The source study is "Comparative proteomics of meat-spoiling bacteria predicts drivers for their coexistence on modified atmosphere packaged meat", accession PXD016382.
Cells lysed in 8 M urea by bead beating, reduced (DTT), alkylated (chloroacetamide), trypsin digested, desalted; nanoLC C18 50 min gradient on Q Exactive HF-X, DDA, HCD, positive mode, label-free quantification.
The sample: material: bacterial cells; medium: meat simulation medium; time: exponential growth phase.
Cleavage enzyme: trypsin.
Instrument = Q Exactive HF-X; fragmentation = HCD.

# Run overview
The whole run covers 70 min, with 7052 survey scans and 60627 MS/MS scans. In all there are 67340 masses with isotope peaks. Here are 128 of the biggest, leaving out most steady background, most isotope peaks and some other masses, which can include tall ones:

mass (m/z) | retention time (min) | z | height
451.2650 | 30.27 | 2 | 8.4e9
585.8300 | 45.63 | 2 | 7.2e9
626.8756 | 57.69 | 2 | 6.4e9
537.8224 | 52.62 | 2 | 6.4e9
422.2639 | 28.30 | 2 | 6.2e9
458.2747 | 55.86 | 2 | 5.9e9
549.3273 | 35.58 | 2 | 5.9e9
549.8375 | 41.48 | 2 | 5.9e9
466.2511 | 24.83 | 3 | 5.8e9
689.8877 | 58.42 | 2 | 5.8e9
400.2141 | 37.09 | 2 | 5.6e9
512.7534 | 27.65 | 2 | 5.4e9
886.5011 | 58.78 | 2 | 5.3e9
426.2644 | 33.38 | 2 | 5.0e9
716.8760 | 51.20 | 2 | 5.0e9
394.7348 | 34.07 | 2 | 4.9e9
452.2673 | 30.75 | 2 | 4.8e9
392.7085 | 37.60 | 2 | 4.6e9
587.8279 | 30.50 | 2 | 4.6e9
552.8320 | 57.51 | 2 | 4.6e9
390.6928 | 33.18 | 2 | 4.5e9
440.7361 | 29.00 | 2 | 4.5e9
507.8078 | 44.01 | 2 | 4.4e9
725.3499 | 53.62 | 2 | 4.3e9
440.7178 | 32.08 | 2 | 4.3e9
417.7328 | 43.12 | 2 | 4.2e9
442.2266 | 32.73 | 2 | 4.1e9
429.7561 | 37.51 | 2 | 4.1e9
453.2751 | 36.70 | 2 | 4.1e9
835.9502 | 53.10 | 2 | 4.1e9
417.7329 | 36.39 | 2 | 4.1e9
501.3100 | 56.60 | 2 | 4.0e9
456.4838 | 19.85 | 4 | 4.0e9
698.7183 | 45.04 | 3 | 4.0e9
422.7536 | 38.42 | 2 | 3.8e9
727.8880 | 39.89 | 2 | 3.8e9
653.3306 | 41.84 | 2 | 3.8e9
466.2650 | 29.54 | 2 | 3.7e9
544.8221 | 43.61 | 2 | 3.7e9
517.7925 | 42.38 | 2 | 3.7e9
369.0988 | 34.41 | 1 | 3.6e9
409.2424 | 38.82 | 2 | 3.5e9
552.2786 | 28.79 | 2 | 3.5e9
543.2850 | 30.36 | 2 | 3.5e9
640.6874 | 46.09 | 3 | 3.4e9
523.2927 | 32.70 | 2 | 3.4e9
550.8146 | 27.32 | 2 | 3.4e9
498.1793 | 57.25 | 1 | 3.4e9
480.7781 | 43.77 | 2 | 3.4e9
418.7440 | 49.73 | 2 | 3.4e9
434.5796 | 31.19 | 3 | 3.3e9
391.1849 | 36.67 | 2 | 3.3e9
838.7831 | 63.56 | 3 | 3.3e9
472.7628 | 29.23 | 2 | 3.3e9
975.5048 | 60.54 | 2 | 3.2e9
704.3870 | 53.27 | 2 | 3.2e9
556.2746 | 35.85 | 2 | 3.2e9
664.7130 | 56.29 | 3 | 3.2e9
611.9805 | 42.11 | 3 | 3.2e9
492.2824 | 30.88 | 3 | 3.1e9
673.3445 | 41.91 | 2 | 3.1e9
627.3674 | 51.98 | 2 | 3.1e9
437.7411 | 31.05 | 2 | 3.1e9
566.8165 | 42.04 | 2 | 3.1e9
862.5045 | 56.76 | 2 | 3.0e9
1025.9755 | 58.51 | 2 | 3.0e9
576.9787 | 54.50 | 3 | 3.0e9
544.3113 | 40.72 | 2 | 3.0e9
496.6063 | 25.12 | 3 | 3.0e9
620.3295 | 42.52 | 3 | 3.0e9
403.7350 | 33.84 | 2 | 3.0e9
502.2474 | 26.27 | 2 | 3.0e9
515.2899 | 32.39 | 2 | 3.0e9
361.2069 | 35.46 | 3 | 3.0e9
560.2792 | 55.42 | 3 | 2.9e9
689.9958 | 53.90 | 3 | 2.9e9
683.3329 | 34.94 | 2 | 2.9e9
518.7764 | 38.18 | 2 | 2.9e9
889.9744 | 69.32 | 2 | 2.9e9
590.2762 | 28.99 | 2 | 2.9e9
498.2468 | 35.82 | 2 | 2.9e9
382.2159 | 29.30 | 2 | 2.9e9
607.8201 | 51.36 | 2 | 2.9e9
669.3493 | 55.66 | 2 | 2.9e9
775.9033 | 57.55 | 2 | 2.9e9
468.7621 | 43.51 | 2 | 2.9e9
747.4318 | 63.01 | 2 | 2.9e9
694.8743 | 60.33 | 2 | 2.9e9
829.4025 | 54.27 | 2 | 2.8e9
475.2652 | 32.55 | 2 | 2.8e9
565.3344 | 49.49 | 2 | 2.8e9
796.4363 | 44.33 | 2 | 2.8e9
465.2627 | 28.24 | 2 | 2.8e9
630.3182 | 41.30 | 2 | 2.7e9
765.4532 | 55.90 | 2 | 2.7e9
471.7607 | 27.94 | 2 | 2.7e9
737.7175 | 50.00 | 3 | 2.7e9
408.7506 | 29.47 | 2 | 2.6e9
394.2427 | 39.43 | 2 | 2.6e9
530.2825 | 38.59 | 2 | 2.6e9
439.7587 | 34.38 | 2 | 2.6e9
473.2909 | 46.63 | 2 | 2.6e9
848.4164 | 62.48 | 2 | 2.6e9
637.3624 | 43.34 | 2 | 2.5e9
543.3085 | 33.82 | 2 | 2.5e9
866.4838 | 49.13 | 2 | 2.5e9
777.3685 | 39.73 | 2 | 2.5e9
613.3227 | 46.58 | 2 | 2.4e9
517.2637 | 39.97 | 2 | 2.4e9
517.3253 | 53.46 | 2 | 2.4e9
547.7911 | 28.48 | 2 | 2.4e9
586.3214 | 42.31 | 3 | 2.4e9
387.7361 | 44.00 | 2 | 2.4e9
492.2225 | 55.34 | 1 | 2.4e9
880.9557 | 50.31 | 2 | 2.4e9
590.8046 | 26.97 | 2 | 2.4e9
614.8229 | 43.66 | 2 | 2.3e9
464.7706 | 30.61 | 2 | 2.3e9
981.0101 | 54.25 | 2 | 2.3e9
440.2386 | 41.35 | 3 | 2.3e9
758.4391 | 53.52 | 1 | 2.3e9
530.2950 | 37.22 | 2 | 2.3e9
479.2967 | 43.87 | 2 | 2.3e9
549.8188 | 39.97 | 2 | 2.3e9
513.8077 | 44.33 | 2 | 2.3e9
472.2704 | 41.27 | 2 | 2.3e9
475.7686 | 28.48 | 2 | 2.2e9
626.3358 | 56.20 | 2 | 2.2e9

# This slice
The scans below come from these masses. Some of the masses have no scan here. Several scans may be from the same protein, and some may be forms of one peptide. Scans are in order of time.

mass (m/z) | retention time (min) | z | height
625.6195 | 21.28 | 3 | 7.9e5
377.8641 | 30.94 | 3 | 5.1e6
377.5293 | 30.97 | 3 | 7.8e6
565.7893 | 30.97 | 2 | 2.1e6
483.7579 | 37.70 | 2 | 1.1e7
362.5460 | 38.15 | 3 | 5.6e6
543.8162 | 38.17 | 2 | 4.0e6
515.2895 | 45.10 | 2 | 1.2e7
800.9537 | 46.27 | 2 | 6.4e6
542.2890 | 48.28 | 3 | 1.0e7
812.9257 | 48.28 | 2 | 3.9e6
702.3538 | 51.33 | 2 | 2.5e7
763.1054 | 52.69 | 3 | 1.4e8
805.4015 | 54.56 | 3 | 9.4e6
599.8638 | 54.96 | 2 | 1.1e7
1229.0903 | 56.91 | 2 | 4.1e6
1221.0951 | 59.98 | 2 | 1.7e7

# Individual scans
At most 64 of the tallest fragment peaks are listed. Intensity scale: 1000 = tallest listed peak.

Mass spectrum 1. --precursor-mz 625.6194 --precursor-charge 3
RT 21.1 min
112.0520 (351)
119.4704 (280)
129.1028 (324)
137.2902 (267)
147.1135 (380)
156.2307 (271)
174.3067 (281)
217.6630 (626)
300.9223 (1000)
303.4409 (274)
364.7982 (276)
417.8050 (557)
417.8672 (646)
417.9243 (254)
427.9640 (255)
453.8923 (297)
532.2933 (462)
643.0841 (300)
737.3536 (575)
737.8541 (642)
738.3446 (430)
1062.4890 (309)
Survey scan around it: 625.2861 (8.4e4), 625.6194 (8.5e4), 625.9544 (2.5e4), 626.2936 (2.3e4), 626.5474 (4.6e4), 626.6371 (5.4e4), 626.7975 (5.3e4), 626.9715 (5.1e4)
Fragment assignments: -
Plausible peptides: unassigned

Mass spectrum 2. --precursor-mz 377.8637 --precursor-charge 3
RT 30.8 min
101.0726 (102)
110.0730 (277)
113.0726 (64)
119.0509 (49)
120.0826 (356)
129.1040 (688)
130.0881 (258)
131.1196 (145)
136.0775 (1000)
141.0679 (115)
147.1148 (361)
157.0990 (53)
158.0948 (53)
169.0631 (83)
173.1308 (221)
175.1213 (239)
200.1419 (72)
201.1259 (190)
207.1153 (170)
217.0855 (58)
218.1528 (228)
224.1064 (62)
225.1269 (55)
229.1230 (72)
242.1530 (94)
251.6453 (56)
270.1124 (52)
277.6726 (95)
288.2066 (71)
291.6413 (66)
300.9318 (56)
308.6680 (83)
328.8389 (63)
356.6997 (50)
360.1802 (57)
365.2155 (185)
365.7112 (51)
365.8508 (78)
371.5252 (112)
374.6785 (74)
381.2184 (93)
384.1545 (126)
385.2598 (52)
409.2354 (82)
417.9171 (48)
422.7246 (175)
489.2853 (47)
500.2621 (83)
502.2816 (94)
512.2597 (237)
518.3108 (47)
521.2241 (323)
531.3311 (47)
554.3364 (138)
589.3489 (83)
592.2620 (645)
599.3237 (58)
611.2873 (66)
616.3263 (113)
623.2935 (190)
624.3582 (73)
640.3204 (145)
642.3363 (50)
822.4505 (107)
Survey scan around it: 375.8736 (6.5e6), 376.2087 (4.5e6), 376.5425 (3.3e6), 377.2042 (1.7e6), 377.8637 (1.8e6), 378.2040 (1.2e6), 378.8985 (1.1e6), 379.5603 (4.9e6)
Fragment assignments:
129.1040 → y1-H2O
147.1148 → y1
120.0826 → Imm-F
110.0730 → Imm-H
130.0881 → y1-NH3
218.1528 → y2
201.1259 → y2-NH3
422.7246 → y7²⁺
384.1545 → b4-H2O
616.3263 → y5
371.5252 → precursor-H2O³⁺
101.0726 → a1
502.2816 → y4
169.0631 → b2-NH3
308.6680 → y5²⁺
374.6785 → b7-H2O²⁺
200.1419 → y2-H2O
611.2873 → b6-H2O
251.6453 → y4²⁺
158.0948 → a2
270.1124 → b3-NH3
356.6997 → y6-NH3²⁺
Plausible peptides:
- QGTDLNHFAK isolated at M+1	99%

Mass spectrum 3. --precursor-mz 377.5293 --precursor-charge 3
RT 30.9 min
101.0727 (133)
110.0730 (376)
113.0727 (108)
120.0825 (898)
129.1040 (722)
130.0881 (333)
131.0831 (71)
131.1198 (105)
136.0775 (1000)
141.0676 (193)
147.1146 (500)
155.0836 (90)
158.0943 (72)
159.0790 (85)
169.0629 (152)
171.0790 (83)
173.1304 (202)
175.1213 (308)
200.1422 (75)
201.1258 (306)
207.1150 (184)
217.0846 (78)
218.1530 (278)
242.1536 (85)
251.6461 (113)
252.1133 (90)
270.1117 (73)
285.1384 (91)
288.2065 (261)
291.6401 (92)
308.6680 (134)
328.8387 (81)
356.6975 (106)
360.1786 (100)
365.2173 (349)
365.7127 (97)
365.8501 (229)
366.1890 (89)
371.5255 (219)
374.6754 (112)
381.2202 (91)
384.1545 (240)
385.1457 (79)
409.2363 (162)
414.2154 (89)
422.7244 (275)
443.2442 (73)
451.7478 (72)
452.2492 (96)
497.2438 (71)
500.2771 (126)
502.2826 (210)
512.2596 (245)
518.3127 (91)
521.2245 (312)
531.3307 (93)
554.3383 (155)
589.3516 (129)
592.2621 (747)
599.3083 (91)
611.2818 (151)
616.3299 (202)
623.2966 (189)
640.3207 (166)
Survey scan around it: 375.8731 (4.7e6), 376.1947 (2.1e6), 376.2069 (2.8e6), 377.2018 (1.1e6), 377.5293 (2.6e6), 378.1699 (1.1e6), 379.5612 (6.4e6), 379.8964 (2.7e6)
Fragment assignments:
120.0825 → Imm-F
129.1040 → y1-H2O
147.1146 → y1
110.0730 → Imm-H
130.0881 → y1-NH3
201.1258 → y2-NH3
218.1530 → y2
422.7244 → y7²⁺
384.1545 → b4-H2O
371.5255 → precursor-H2O³⁺
502.2826 → y4
616.3299 → y5
141.0676 → GT-H2O internal
169.0629 → b2-NH3
611.2818 → b6-H2O
308.6680 → y5²⁺
101.0727 → a1
251.6461 → y4²⁺
374.6754 → b7-H2O²⁺
356.6975 → y6-NH3²⁺
285.1384 → HF internal
599.3083 → y5-NH3
252.1133 → NH internal
414.2154 → y7-NH3²⁺
159.0790 → GT internal
217.0846 → TD internal
200.1422 → y2-H2O
270.1117 → b3-NH3
158.0943 → a2
131.0831 → GT-CO internal
497.2438 → b5-H2O
Plausible peptides:
- QGTDLNHFAK	99%

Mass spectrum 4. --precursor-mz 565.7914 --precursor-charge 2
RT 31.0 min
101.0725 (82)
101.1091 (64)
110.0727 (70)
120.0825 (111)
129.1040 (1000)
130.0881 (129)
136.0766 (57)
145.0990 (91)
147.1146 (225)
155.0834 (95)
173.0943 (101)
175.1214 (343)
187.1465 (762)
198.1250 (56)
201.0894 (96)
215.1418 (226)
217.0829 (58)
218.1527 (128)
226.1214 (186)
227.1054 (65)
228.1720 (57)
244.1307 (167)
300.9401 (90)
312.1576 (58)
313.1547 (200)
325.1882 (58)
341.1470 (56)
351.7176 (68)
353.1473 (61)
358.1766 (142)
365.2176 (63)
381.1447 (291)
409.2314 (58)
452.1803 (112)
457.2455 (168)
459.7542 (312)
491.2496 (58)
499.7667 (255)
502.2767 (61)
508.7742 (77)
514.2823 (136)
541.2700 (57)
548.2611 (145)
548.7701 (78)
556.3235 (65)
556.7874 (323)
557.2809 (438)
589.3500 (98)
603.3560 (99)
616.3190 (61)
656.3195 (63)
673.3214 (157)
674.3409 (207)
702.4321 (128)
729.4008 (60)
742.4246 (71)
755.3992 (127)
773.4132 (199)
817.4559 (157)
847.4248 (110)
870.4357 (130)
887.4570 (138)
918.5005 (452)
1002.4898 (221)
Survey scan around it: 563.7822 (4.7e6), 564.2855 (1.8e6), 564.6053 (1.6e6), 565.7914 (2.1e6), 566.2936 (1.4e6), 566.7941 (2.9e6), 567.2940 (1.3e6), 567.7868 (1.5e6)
Same neutral mass as scan 3, at another charge and at about the same time. Shared peaks include that scan's y1, y2, y4 and y5.
Fragment assignments:
556.7874 → precursor-H2O²⁺
147.1146 → y1
1002.4898 → y9
130.0881 → y1-NH3
218.1527 → y2
120.0825 → Imm-F
101.0725 → a1
110.0727 → Imm-H
365.2176 → y3
502.2767 → y4
616.3190 → y5
729.4008 → y6
Plausible peptides:
- QGTDLNHFAK	99%

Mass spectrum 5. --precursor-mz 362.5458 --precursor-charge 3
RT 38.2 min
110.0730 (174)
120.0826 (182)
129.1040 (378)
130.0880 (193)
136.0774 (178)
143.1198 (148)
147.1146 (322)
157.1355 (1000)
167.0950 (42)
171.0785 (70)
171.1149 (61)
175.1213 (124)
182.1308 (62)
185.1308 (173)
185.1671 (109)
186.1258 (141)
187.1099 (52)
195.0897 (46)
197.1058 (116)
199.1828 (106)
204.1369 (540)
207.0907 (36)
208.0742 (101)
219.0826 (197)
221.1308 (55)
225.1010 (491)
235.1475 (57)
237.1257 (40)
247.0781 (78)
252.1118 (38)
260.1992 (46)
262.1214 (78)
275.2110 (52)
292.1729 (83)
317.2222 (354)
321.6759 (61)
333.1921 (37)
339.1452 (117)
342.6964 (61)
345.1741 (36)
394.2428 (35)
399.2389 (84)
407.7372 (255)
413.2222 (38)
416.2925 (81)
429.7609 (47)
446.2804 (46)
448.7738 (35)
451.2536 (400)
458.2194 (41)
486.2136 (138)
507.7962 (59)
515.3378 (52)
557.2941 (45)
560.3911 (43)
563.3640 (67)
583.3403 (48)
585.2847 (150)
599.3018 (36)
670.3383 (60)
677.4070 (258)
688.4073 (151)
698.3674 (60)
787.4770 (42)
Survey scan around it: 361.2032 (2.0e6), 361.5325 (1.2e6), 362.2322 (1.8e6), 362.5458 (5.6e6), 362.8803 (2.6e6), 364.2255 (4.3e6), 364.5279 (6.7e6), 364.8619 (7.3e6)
Fragment assignments:
157.1355 → a2
204.1369 → y2
225.1010 → SH internal
451.2536 → y8²⁺
129.1040 → y1-H2O
317.2222 → y3
147.1146 → y1
677.4070 → y6
407.7372 → y7²⁺
130.0880 → y1-NH3
120.0826 → Imm-F
110.0730 → Imm-H
185.1308 → b2
143.1198 → LG-CO internal
186.1258 → y2-H2O
486.2136 → SHNF internal
339.1452 → SHN internal
197.1058 → SH-CO internal
416.2925 → y4
262.1214 → NF internal
563.3640 → y5
171.1149 → LG internal
670.3383 → b6
507.7962 → y9²⁺
187.1099 → y2-NH3
252.1118 → HN internal
207.0907 → SH-H2O internal
Plausible peptides:
- AISHNFVLGK	99%

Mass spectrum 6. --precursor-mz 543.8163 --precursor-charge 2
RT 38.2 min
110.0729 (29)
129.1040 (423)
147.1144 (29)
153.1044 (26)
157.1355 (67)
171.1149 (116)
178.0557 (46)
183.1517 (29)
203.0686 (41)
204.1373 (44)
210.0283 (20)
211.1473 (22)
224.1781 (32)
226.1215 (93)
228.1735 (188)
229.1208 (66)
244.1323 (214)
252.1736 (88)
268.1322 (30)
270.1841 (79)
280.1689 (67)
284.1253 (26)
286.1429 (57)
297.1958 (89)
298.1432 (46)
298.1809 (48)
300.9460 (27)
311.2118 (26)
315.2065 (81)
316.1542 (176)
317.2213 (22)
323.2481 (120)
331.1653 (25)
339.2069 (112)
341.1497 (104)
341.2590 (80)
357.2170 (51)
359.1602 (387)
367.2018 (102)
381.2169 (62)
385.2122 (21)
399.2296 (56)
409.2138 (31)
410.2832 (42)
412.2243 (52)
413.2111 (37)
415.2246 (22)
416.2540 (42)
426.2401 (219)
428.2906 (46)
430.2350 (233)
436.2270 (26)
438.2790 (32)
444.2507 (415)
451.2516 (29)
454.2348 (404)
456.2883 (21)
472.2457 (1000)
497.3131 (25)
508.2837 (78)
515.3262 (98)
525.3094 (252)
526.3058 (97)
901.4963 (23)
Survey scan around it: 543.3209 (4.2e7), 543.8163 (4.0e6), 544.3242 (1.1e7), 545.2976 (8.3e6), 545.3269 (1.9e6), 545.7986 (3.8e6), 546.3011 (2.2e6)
Fragment assignments:
129.1040 → y1-H2O
339.2069 → y6²⁺
157.1355 → a2
204.1373 → y2
147.1144 → y1
451.2516 → y8²⁺
110.0729 → Imm-H
901.4963 → y8
317.2213 → y3
Plausible peptides:
- AISHNFVLGK isolated at M+1	40%

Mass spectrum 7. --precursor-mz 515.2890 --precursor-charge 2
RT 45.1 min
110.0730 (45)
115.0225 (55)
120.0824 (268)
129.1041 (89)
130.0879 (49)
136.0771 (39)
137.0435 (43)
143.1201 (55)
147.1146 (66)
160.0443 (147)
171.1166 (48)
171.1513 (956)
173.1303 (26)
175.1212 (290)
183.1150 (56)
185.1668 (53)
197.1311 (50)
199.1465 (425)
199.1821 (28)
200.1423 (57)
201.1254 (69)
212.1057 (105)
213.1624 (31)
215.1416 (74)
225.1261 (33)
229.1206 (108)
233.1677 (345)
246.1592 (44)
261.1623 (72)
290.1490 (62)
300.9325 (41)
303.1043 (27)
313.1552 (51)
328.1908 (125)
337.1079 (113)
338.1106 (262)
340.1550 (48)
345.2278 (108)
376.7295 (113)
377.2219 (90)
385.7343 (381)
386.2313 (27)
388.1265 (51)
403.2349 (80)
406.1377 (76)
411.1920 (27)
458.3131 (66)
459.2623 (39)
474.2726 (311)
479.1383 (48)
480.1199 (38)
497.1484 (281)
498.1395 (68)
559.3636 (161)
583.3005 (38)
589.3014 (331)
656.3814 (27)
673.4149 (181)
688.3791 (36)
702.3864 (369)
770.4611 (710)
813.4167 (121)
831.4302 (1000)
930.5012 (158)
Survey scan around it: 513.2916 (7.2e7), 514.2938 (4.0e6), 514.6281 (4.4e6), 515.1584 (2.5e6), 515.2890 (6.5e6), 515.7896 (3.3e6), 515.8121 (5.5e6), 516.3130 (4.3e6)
Fragment assignments:
831.4302 → y7
171.1513 → a2
199.1465 → b2
702.3864 → y6
589.3014 → y5
474.2726 → y4
175.1212 → y1
930.5012 → y8
328.1908 → b3
813.4167 → y7-H2O
229.1206 → VE internal
403.2349 → y3
201.1254 → VE-CO internal
290.1490 → y2
Plausible peptides:
- VVELDALDR	99%
Likely co-fragmented peptide: IFPNTIVAR [z=2] - y2 246.1592, b2 261.1623, y3 345.2278, y4 458.3131, y5 559.3636, y7 770.4611

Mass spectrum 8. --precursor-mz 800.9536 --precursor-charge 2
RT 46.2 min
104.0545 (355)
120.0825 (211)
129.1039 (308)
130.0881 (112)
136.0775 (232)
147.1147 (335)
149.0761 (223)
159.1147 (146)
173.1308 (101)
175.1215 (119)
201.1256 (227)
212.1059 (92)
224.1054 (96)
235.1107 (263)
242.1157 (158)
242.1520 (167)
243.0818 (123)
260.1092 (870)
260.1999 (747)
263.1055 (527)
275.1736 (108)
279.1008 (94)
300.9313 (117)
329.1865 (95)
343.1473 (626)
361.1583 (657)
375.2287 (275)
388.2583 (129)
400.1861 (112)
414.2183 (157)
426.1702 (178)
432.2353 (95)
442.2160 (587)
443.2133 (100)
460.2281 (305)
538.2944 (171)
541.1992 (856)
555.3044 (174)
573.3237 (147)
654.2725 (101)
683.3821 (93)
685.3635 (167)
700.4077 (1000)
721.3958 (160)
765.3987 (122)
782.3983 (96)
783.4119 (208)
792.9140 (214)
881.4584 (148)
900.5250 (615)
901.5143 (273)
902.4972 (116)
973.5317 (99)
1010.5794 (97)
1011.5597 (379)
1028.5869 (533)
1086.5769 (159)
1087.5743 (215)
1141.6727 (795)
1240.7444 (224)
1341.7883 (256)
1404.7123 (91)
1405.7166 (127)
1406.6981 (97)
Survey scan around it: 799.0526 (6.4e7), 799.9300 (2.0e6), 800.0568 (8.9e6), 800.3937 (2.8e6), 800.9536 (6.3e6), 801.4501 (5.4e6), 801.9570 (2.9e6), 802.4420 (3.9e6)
Fragment assignments:
700.4077 → y6
260.1092 → b2
1141.6727 → y10
361.1583 → b3
343.1473 → b3-H2O
900.5250 → y8
442.2160 → b4-H2O
1028.5869 → y9
1011.5597 → y9-NH3
104.0545 → Imm-M
147.1147 → y1
129.1039 → y1-H2O
460.2281 → b4
1341.7883 → y12
201.1256 → TV internal
1240.7444 → y11
783.4119 → b7-NH3
555.3044 → b5-H2O
242.1520 → IQ internal
388.2583 → y3
243.0818 → b2-NH3
130.0881 → y1-NH3
275.1736 → y2
173.1308 → TV-CO internal
1010.5794 → y9-H2O
432.2353 → a4
329.1865 → QTV internal
683.3821 → y6-NH3
Plausible peptides:
- MQTVIQVTPSQLQK	99%

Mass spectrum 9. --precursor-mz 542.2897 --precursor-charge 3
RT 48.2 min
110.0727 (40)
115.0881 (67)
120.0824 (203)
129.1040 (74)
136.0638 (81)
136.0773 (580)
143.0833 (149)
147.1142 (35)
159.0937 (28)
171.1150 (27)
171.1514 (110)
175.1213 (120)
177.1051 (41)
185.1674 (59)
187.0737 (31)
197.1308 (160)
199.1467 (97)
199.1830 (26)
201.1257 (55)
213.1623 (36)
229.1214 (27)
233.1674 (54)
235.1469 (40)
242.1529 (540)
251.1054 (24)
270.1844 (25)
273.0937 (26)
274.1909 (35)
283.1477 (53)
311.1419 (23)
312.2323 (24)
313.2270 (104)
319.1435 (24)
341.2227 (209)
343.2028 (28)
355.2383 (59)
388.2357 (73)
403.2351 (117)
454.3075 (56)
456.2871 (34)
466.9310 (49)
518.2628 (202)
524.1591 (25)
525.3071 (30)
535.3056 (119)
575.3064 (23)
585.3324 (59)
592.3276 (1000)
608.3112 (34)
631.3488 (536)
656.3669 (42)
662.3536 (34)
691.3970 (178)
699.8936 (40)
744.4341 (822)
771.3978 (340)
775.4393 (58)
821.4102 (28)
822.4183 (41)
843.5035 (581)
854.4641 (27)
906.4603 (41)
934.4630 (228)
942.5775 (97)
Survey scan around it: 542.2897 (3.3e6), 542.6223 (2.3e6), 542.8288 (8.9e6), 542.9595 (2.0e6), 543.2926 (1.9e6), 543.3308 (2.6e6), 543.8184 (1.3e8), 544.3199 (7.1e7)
Fragment assignments:
592.3276 → y5
136.0773 → Imm-Y
771.3978 → b7
934.4630 → b8
120.0824 → Imm-F
691.3970 → y6
175.1213 → y1
535.3056 → y4
388.2357 → y3
585.3324 → b5
656.3669 → b6
274.1909 → y2
456.2871 → b4
343.2028 → b3
854.4641 → y7
319.1435 → GFN internal
575.3064 → y5-NH3
Plausible peptides:
- KVDIEADYVGFNVR	99%

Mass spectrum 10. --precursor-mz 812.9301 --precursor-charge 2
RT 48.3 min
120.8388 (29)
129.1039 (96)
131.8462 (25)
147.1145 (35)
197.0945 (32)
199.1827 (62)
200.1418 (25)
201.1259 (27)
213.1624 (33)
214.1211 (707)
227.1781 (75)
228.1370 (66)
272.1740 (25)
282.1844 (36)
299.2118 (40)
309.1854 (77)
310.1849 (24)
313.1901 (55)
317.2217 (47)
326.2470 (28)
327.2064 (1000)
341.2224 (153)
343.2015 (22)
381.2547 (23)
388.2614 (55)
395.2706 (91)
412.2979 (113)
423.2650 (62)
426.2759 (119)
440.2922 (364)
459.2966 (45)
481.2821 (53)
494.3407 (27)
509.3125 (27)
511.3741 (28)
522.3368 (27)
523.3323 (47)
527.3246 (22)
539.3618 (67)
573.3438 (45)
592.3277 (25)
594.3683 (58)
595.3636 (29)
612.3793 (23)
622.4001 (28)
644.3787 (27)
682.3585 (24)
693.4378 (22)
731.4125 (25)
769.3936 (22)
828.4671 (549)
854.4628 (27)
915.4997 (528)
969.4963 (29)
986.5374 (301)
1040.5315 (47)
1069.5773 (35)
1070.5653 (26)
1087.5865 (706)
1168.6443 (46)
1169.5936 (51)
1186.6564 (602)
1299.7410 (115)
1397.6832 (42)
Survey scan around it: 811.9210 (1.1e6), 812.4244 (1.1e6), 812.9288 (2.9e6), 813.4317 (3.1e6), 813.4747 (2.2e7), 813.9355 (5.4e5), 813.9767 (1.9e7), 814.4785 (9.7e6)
Same neutral mass as scan 9, in a different charge state and at about the same time. The peaks in common include that scan's b3, y5 and y7.
Fragment assignments:
1040.5315 → y9
1397.6832 → y12
969.4963 → y8
854.4628 → y7
592.3277 → y5
343.2015 → b3
Plausible peptides:
- KVDIEADYVGFNVR	90%

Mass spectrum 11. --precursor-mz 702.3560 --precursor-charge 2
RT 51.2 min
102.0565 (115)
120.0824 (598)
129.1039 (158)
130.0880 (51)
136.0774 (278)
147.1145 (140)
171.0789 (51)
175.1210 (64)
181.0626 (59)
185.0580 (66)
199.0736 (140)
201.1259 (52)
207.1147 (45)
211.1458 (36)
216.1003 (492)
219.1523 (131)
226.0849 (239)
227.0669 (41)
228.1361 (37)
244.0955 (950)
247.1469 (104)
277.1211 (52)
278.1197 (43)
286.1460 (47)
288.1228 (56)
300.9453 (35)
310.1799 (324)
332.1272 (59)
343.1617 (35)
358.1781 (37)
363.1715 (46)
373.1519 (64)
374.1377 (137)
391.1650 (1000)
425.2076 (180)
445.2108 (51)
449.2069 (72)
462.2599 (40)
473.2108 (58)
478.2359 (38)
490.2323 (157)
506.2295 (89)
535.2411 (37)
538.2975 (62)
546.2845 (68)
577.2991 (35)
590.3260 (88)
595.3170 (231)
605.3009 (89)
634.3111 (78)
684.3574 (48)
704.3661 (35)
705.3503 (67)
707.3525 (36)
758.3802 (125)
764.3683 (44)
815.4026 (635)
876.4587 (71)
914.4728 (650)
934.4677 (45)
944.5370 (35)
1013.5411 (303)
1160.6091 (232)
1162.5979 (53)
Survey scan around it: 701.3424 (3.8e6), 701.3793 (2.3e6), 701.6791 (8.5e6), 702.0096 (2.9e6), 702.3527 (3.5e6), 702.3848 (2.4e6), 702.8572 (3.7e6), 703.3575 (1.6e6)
Fragment assignments:
391.1650 → b3
244.0955 → b2
914.4728 → y8
815.4026 → y7
120.0824 → Imm-F
216.1003 → a2
310.1799 → y2
1013.5411 → y9
136.0774 → Imm-Y
226.0849 → b2-H2O
1160.6091 → y10
595.3170 → y5
425.2076 → y3
129.1039 → y1-H2O
490.2323 → b4
147.1145 → y1
374.1377 → b3-NH3
219.1523 → FV-CO internal
758.3802 → y6
102.0565 → Imm-E
247.1469 → FV internal
449.2069 → YGLD internal
373.1519 → b3-H2O
538.2975 → y4
473.2108 → b4-NH3
277.1211 → EF internal
130.0880 → y1-NH3
363.1715 → a3
227.0669 → b2-NH3
577.2991 → y5-H2O
Plausible peptides:
- NEFVVGYGLDYK	99%

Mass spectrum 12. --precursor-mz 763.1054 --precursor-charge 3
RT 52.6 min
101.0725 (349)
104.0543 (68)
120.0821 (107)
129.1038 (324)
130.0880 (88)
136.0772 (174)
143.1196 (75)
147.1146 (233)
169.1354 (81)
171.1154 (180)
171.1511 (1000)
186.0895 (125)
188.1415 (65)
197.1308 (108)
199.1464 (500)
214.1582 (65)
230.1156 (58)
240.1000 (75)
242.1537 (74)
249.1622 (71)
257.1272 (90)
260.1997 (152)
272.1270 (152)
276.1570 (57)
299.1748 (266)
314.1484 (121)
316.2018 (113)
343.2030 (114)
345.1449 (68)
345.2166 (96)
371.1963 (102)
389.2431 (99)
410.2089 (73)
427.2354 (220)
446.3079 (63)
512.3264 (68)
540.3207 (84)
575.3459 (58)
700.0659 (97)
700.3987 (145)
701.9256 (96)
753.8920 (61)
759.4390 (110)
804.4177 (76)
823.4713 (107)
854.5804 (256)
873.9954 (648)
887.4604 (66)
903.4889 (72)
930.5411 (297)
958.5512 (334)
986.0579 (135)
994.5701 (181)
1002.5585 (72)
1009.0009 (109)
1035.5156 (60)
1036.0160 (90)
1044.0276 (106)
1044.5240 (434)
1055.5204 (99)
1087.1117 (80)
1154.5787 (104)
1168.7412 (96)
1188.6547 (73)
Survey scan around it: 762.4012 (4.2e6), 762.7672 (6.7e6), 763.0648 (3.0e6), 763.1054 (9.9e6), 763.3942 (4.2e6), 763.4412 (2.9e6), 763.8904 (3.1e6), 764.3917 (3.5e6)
Fragment assignments:
873.9954 → y16²⁺
101.0725 → Imm-Q
129.1038 → y1-H2O
930.5411 → y17²⁺
299.1748 → b3
854.5804 → y8
147.1146 → y1
427.2354 → b4
994.5701 → y18²⁺
171.1154 → b2
136.0772 → Imm-Y
260.1997 → y2
986.0579 → y18-NH3²⁺
314.1484 → GQQ internal
343.2030 → QIT internal
759.4390 → y14²⁺
823.4713 → y15²⁺
1168.7412 → y11
701.9256 → y13²⁺
130.0880 → y1-NH3
540.3207 → b5
1087.1117 → y20²⁺
143.1196 → a2
410.2089 → b4-NH3
345.1449 → TQD internal
512.3264 → a5
Plausible peptides:
- LGQQITQDYAGEKPVVLSVLK isolated at M+1	99%

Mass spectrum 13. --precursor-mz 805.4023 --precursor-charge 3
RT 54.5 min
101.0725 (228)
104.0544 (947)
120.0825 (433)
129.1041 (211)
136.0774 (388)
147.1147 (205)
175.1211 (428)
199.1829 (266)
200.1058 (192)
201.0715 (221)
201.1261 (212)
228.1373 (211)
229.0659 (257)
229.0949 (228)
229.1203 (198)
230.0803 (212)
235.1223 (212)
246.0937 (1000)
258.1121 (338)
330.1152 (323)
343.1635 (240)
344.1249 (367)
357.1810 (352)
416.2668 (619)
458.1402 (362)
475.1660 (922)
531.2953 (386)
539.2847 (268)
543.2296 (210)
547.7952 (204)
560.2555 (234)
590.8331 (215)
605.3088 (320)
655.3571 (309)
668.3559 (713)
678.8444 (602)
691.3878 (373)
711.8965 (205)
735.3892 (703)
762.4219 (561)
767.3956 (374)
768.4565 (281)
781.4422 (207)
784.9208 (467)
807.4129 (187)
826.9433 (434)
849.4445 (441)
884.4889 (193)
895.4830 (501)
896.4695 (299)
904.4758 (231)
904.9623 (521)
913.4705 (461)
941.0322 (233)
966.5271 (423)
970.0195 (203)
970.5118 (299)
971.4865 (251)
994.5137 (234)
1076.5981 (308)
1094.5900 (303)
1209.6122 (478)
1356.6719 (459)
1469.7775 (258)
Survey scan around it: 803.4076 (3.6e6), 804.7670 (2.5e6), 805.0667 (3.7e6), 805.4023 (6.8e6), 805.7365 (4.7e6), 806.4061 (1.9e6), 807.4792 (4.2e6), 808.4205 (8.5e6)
Fragment assignments:
246.0937 → b2
104.0544 → Imm-M
475.1660 → b4
668.3559 → y6
735.3892 → y13²⁺
416.2668 → y4
678.8444 → y12²⁺
904.9623 → y16-NH3²⁺
895.4830 → y8
1209.6122 → y11
784.9208 → y14²⁺
913.4705 → y16²⁺
1356.6719 → y12
849.4445 → y15²⁺
120.0825 → Imm-F
175.1211 → y1
966.5271 → y9
531.2953 → y5
344.1249 → NND internal
458.1402 → b4-NH3
357.1810 → DIQ internal
258.1121 → QE internal
605.3088 → y11²⁺
1094.5900 → y10
539.2847 → y10-NH3²⁺
1469.7775 → y13
229.0659 → b2-NH3
343.1635 → NDI internal
904.4758 → y16-H2O²⁺
229.0949 → NN internal
101.0725 → Imm-Q
201.1261 → DI-CO internal
230.0803 → ND internal
228.1373 → NI internal
781.4422 → y7
547.7952 → y10²⁺
970.0195 → y17²⁺
229.1203 → DI internal
200.1058 → QA internal
Plausible peptides:
- MNNDIQEVLFDQANIHDAAVR isolated at M+1	99%

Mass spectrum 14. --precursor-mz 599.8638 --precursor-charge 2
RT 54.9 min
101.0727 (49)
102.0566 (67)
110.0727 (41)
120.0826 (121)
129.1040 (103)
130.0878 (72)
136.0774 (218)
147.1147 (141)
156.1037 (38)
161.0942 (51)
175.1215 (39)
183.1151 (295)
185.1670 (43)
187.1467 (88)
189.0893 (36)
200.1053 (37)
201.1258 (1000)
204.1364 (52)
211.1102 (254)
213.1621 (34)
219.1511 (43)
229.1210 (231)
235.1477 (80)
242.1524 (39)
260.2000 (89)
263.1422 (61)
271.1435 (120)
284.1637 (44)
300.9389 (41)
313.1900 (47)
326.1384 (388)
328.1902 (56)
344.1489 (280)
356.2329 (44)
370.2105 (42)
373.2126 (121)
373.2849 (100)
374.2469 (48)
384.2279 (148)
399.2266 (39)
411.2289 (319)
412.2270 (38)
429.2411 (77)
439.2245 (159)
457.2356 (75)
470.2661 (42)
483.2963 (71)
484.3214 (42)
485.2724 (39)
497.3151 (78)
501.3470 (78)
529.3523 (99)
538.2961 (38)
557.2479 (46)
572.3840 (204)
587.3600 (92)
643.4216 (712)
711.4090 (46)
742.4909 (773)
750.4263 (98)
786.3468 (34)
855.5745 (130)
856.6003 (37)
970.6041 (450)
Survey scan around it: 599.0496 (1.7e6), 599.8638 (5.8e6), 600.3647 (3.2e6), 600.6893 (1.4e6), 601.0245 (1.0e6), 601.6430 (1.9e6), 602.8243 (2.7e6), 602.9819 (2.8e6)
Fragment assignments:
201.1258 → a2
742.4909 → y7
643.4216 → y6
970.6041 → y9
326.1384 → b3-H2O
344.1489 → b3
211.1102 → b2-H2O
229.1210 → b2
572.3840 → y5
439.2245 → b4-H2O
384.2279 → AAQL internal
147.1147 → y1
855.5745 → y8
271.1435 → AAQ internal
129.1040 → y1-H2O
373.2849 → y3
260.2000 → y2
501.3470 → y4
429.2411 → a4
457.2356 → b4
130.0878 → y1-NH3
102.0566 → a1
328.1902 → VDI internal
101.0727 → Imm-Q
313.1900 → AQL internal
185.1670 → IV-CO internal
370.2105 → VAAQ internal
484.3214 → y4-NH3
242.1524 → QL internal
399.2266 → DIVA internal
538.2961 → b5-H2O
200.1053 → AQ internal
213.1621 → IV internal
Plausible peptides:
- EVDIVAAQLLK	99%

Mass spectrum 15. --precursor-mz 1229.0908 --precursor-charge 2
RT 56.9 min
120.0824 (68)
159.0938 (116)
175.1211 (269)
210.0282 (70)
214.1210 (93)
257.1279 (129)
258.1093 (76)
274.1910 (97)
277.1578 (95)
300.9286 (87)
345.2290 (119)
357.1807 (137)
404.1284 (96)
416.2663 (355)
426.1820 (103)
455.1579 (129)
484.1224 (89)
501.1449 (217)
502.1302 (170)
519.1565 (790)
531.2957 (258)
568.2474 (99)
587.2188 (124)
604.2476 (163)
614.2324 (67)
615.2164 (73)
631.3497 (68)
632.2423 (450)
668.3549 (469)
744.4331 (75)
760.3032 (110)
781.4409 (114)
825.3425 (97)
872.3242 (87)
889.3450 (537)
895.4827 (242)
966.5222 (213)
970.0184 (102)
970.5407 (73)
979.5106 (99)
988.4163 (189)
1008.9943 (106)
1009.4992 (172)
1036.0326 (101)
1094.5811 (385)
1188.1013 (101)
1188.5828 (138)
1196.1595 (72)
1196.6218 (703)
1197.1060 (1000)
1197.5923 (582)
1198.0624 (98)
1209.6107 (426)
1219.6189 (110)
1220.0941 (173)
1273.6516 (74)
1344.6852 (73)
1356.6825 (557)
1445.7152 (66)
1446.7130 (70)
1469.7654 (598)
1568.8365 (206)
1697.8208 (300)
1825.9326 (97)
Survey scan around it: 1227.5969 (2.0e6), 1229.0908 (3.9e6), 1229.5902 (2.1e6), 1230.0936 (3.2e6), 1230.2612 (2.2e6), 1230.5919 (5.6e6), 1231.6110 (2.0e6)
Fragment assignments:
519.1565 → b4
1469.7654 → y13
1356.6825 → y12
889.3450 → b7
668.3549 → y6
632.2423 → b5
1209.6107 → y11
1094.5811 → y10
416.2663 → y4
175.1211 → y1
531.2957 → y5
895.4827 → y8
501.1449 → b4-H2O
966.5222 → y9
1568.8365 → y14
988.4163 → b8
1220.0941 → precursor-H2O²⁺
502.1302 → b4-NH3
604.2476 → a5
357.1807 → DIQ internal
455.1579 → b4-CH4SO
345.2290 → y3
781.4409 → y7
760.3032 → b6
970.0184 → y17²⁺
825.3425 → b7-CH4SO
274.1910 → y2
1825.9326 → y16
404.1284 → b3
872.3242 → b7-NH3
258.1093 → QE internal
615.2164 → b5-NH3
120.0824 → Imm-F
614.2324 → b5-H2O
Plausible peptides:
- [+27.9949]-M[+15.9949]NNDIQEVLFDQANIHDAAVR	80%

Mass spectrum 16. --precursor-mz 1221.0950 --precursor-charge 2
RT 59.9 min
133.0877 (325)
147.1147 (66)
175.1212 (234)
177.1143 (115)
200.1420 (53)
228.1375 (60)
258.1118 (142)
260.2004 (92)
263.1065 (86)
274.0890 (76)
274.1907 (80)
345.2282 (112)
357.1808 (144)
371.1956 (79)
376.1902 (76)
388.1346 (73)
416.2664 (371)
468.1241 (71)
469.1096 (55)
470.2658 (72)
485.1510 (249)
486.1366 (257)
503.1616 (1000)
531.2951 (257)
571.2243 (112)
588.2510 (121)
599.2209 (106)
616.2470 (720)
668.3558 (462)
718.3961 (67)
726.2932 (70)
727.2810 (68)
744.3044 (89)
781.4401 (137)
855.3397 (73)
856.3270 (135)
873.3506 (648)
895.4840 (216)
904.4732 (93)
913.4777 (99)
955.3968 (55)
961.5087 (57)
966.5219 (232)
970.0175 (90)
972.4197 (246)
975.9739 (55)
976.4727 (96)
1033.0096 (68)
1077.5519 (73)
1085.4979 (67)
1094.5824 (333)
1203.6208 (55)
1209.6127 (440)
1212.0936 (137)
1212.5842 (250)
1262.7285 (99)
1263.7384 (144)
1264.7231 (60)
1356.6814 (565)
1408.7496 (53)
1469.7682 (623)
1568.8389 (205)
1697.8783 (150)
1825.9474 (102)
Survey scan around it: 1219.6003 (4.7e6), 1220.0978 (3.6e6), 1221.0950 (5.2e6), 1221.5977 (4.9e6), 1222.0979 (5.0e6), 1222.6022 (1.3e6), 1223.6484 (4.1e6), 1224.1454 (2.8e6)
Fragment assignments:
503.1616 → b4
616.2470 → b5
873.3506 → b7
1469.7682 → y13
1356.6814 → y12
668.3558 → y6
1209.6127 → y11
416.2664 → y4
1094.5824 → y10
486.1366 → b4-NH3
531.2951 → y5
1212.5842 → precursor-NH3²⁺
485.1510 → b4-H2O
972.4197 → b8
175.1212 → y1
966.5219 → y9
895.4840 → y8
1568.8389 → y14
1697.8783 → y15
357.1808 → DIQ internal
258.1118 → QE internal
781.4401 → y7
1212.0936 → precursor-H2O²⁺
856.3270 → b7-NH3
588.2510 → a5
345.2282 → y3
599.2209 → b5-NH3
1825.9474 → y16
913.4777 → y16²⁺
904.4732 → y16-H2O²⁺
970.0175 → y17²⁺
744.3044 → b6
263.1065 → FD internal
274.1907 → y2
371.1956 → IQE internal
376.1902 → LFD internal
274.0890 → b2
1077.5519 → y10-NH3
388.1346 → b3
855.3397 → b7-H2O
470.2658 → IQEV internal
726.2932 → b6-H2O
727.2810 → b6-NH3
1085.4979 → b9
228.1375 → NI internal
961.5087 → y17-NH3²⁺
955.3968 → b8-NH3
200.1420 → NI-CO internal
Plausible peptides:
- [+27.9949]-MNNDIQEVLFDQANIHDAAVR	35%

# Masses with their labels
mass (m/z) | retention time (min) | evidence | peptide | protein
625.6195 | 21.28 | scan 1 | not assigned | -
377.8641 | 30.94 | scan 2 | QGTDLNHFAK isolated at M+1 | rnhC
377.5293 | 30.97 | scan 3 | QGTDLNHFAK | rnhC
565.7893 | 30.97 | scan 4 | QGTDLNHFAK | rnhC
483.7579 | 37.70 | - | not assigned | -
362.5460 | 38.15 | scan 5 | AISHNFVLGK | rnhC
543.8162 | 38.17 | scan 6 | AISHNFVLGK isolated at M+1 (only a guess) | rnhC, if the peptide is right
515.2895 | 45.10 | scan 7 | VVELDALDR | rnhC
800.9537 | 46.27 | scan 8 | MQTVIQVTPSQLQK | rnhC
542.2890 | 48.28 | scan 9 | KVDIEADYVGFNVR | hpt
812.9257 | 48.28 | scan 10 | KVDIEADYVGFNVR | hpt
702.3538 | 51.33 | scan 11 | NEFVVGYGLDYK | hpt
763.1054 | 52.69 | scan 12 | LGQQITQDYAGEKPVVLSVLK isolated at M+1 | hpt
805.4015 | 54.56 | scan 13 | MNNDIQEVLFDQANIHDAAVR isolated at M+1 | hpt
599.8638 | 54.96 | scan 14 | EVDIVAAQLLK | rnhC
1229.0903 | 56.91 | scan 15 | [+27.9949]-M[+15.9949]NNDIQEVLFDQANIHDAAVR (uncertain) | hpt, if the peptide is right
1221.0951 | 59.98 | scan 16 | [+27.9949]-MNNDIQEVLFDQANIHDAAVR (only a guess) | hpt, if the peptide is right

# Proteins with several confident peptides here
- Scans 2, 3, 4, 5, 7, 8 and 14: 5 peptides of Ribonuclease HIII (rnhC, A0AB35FXJ4). These scans cover residues 1-14, 179-188, 251-259 and 275-295 of its 309 residues. Scan 6 may belong here too.
- Scans 9, 10, 11, 12 and 13: 4 peptides of Hypoxanthine phosphoribosyltransferase (hpt, A0AB35G1K3). These scans cover residues 1-42 and 135-160 of its 179 residues. Scans 15 and 16 may belong here too.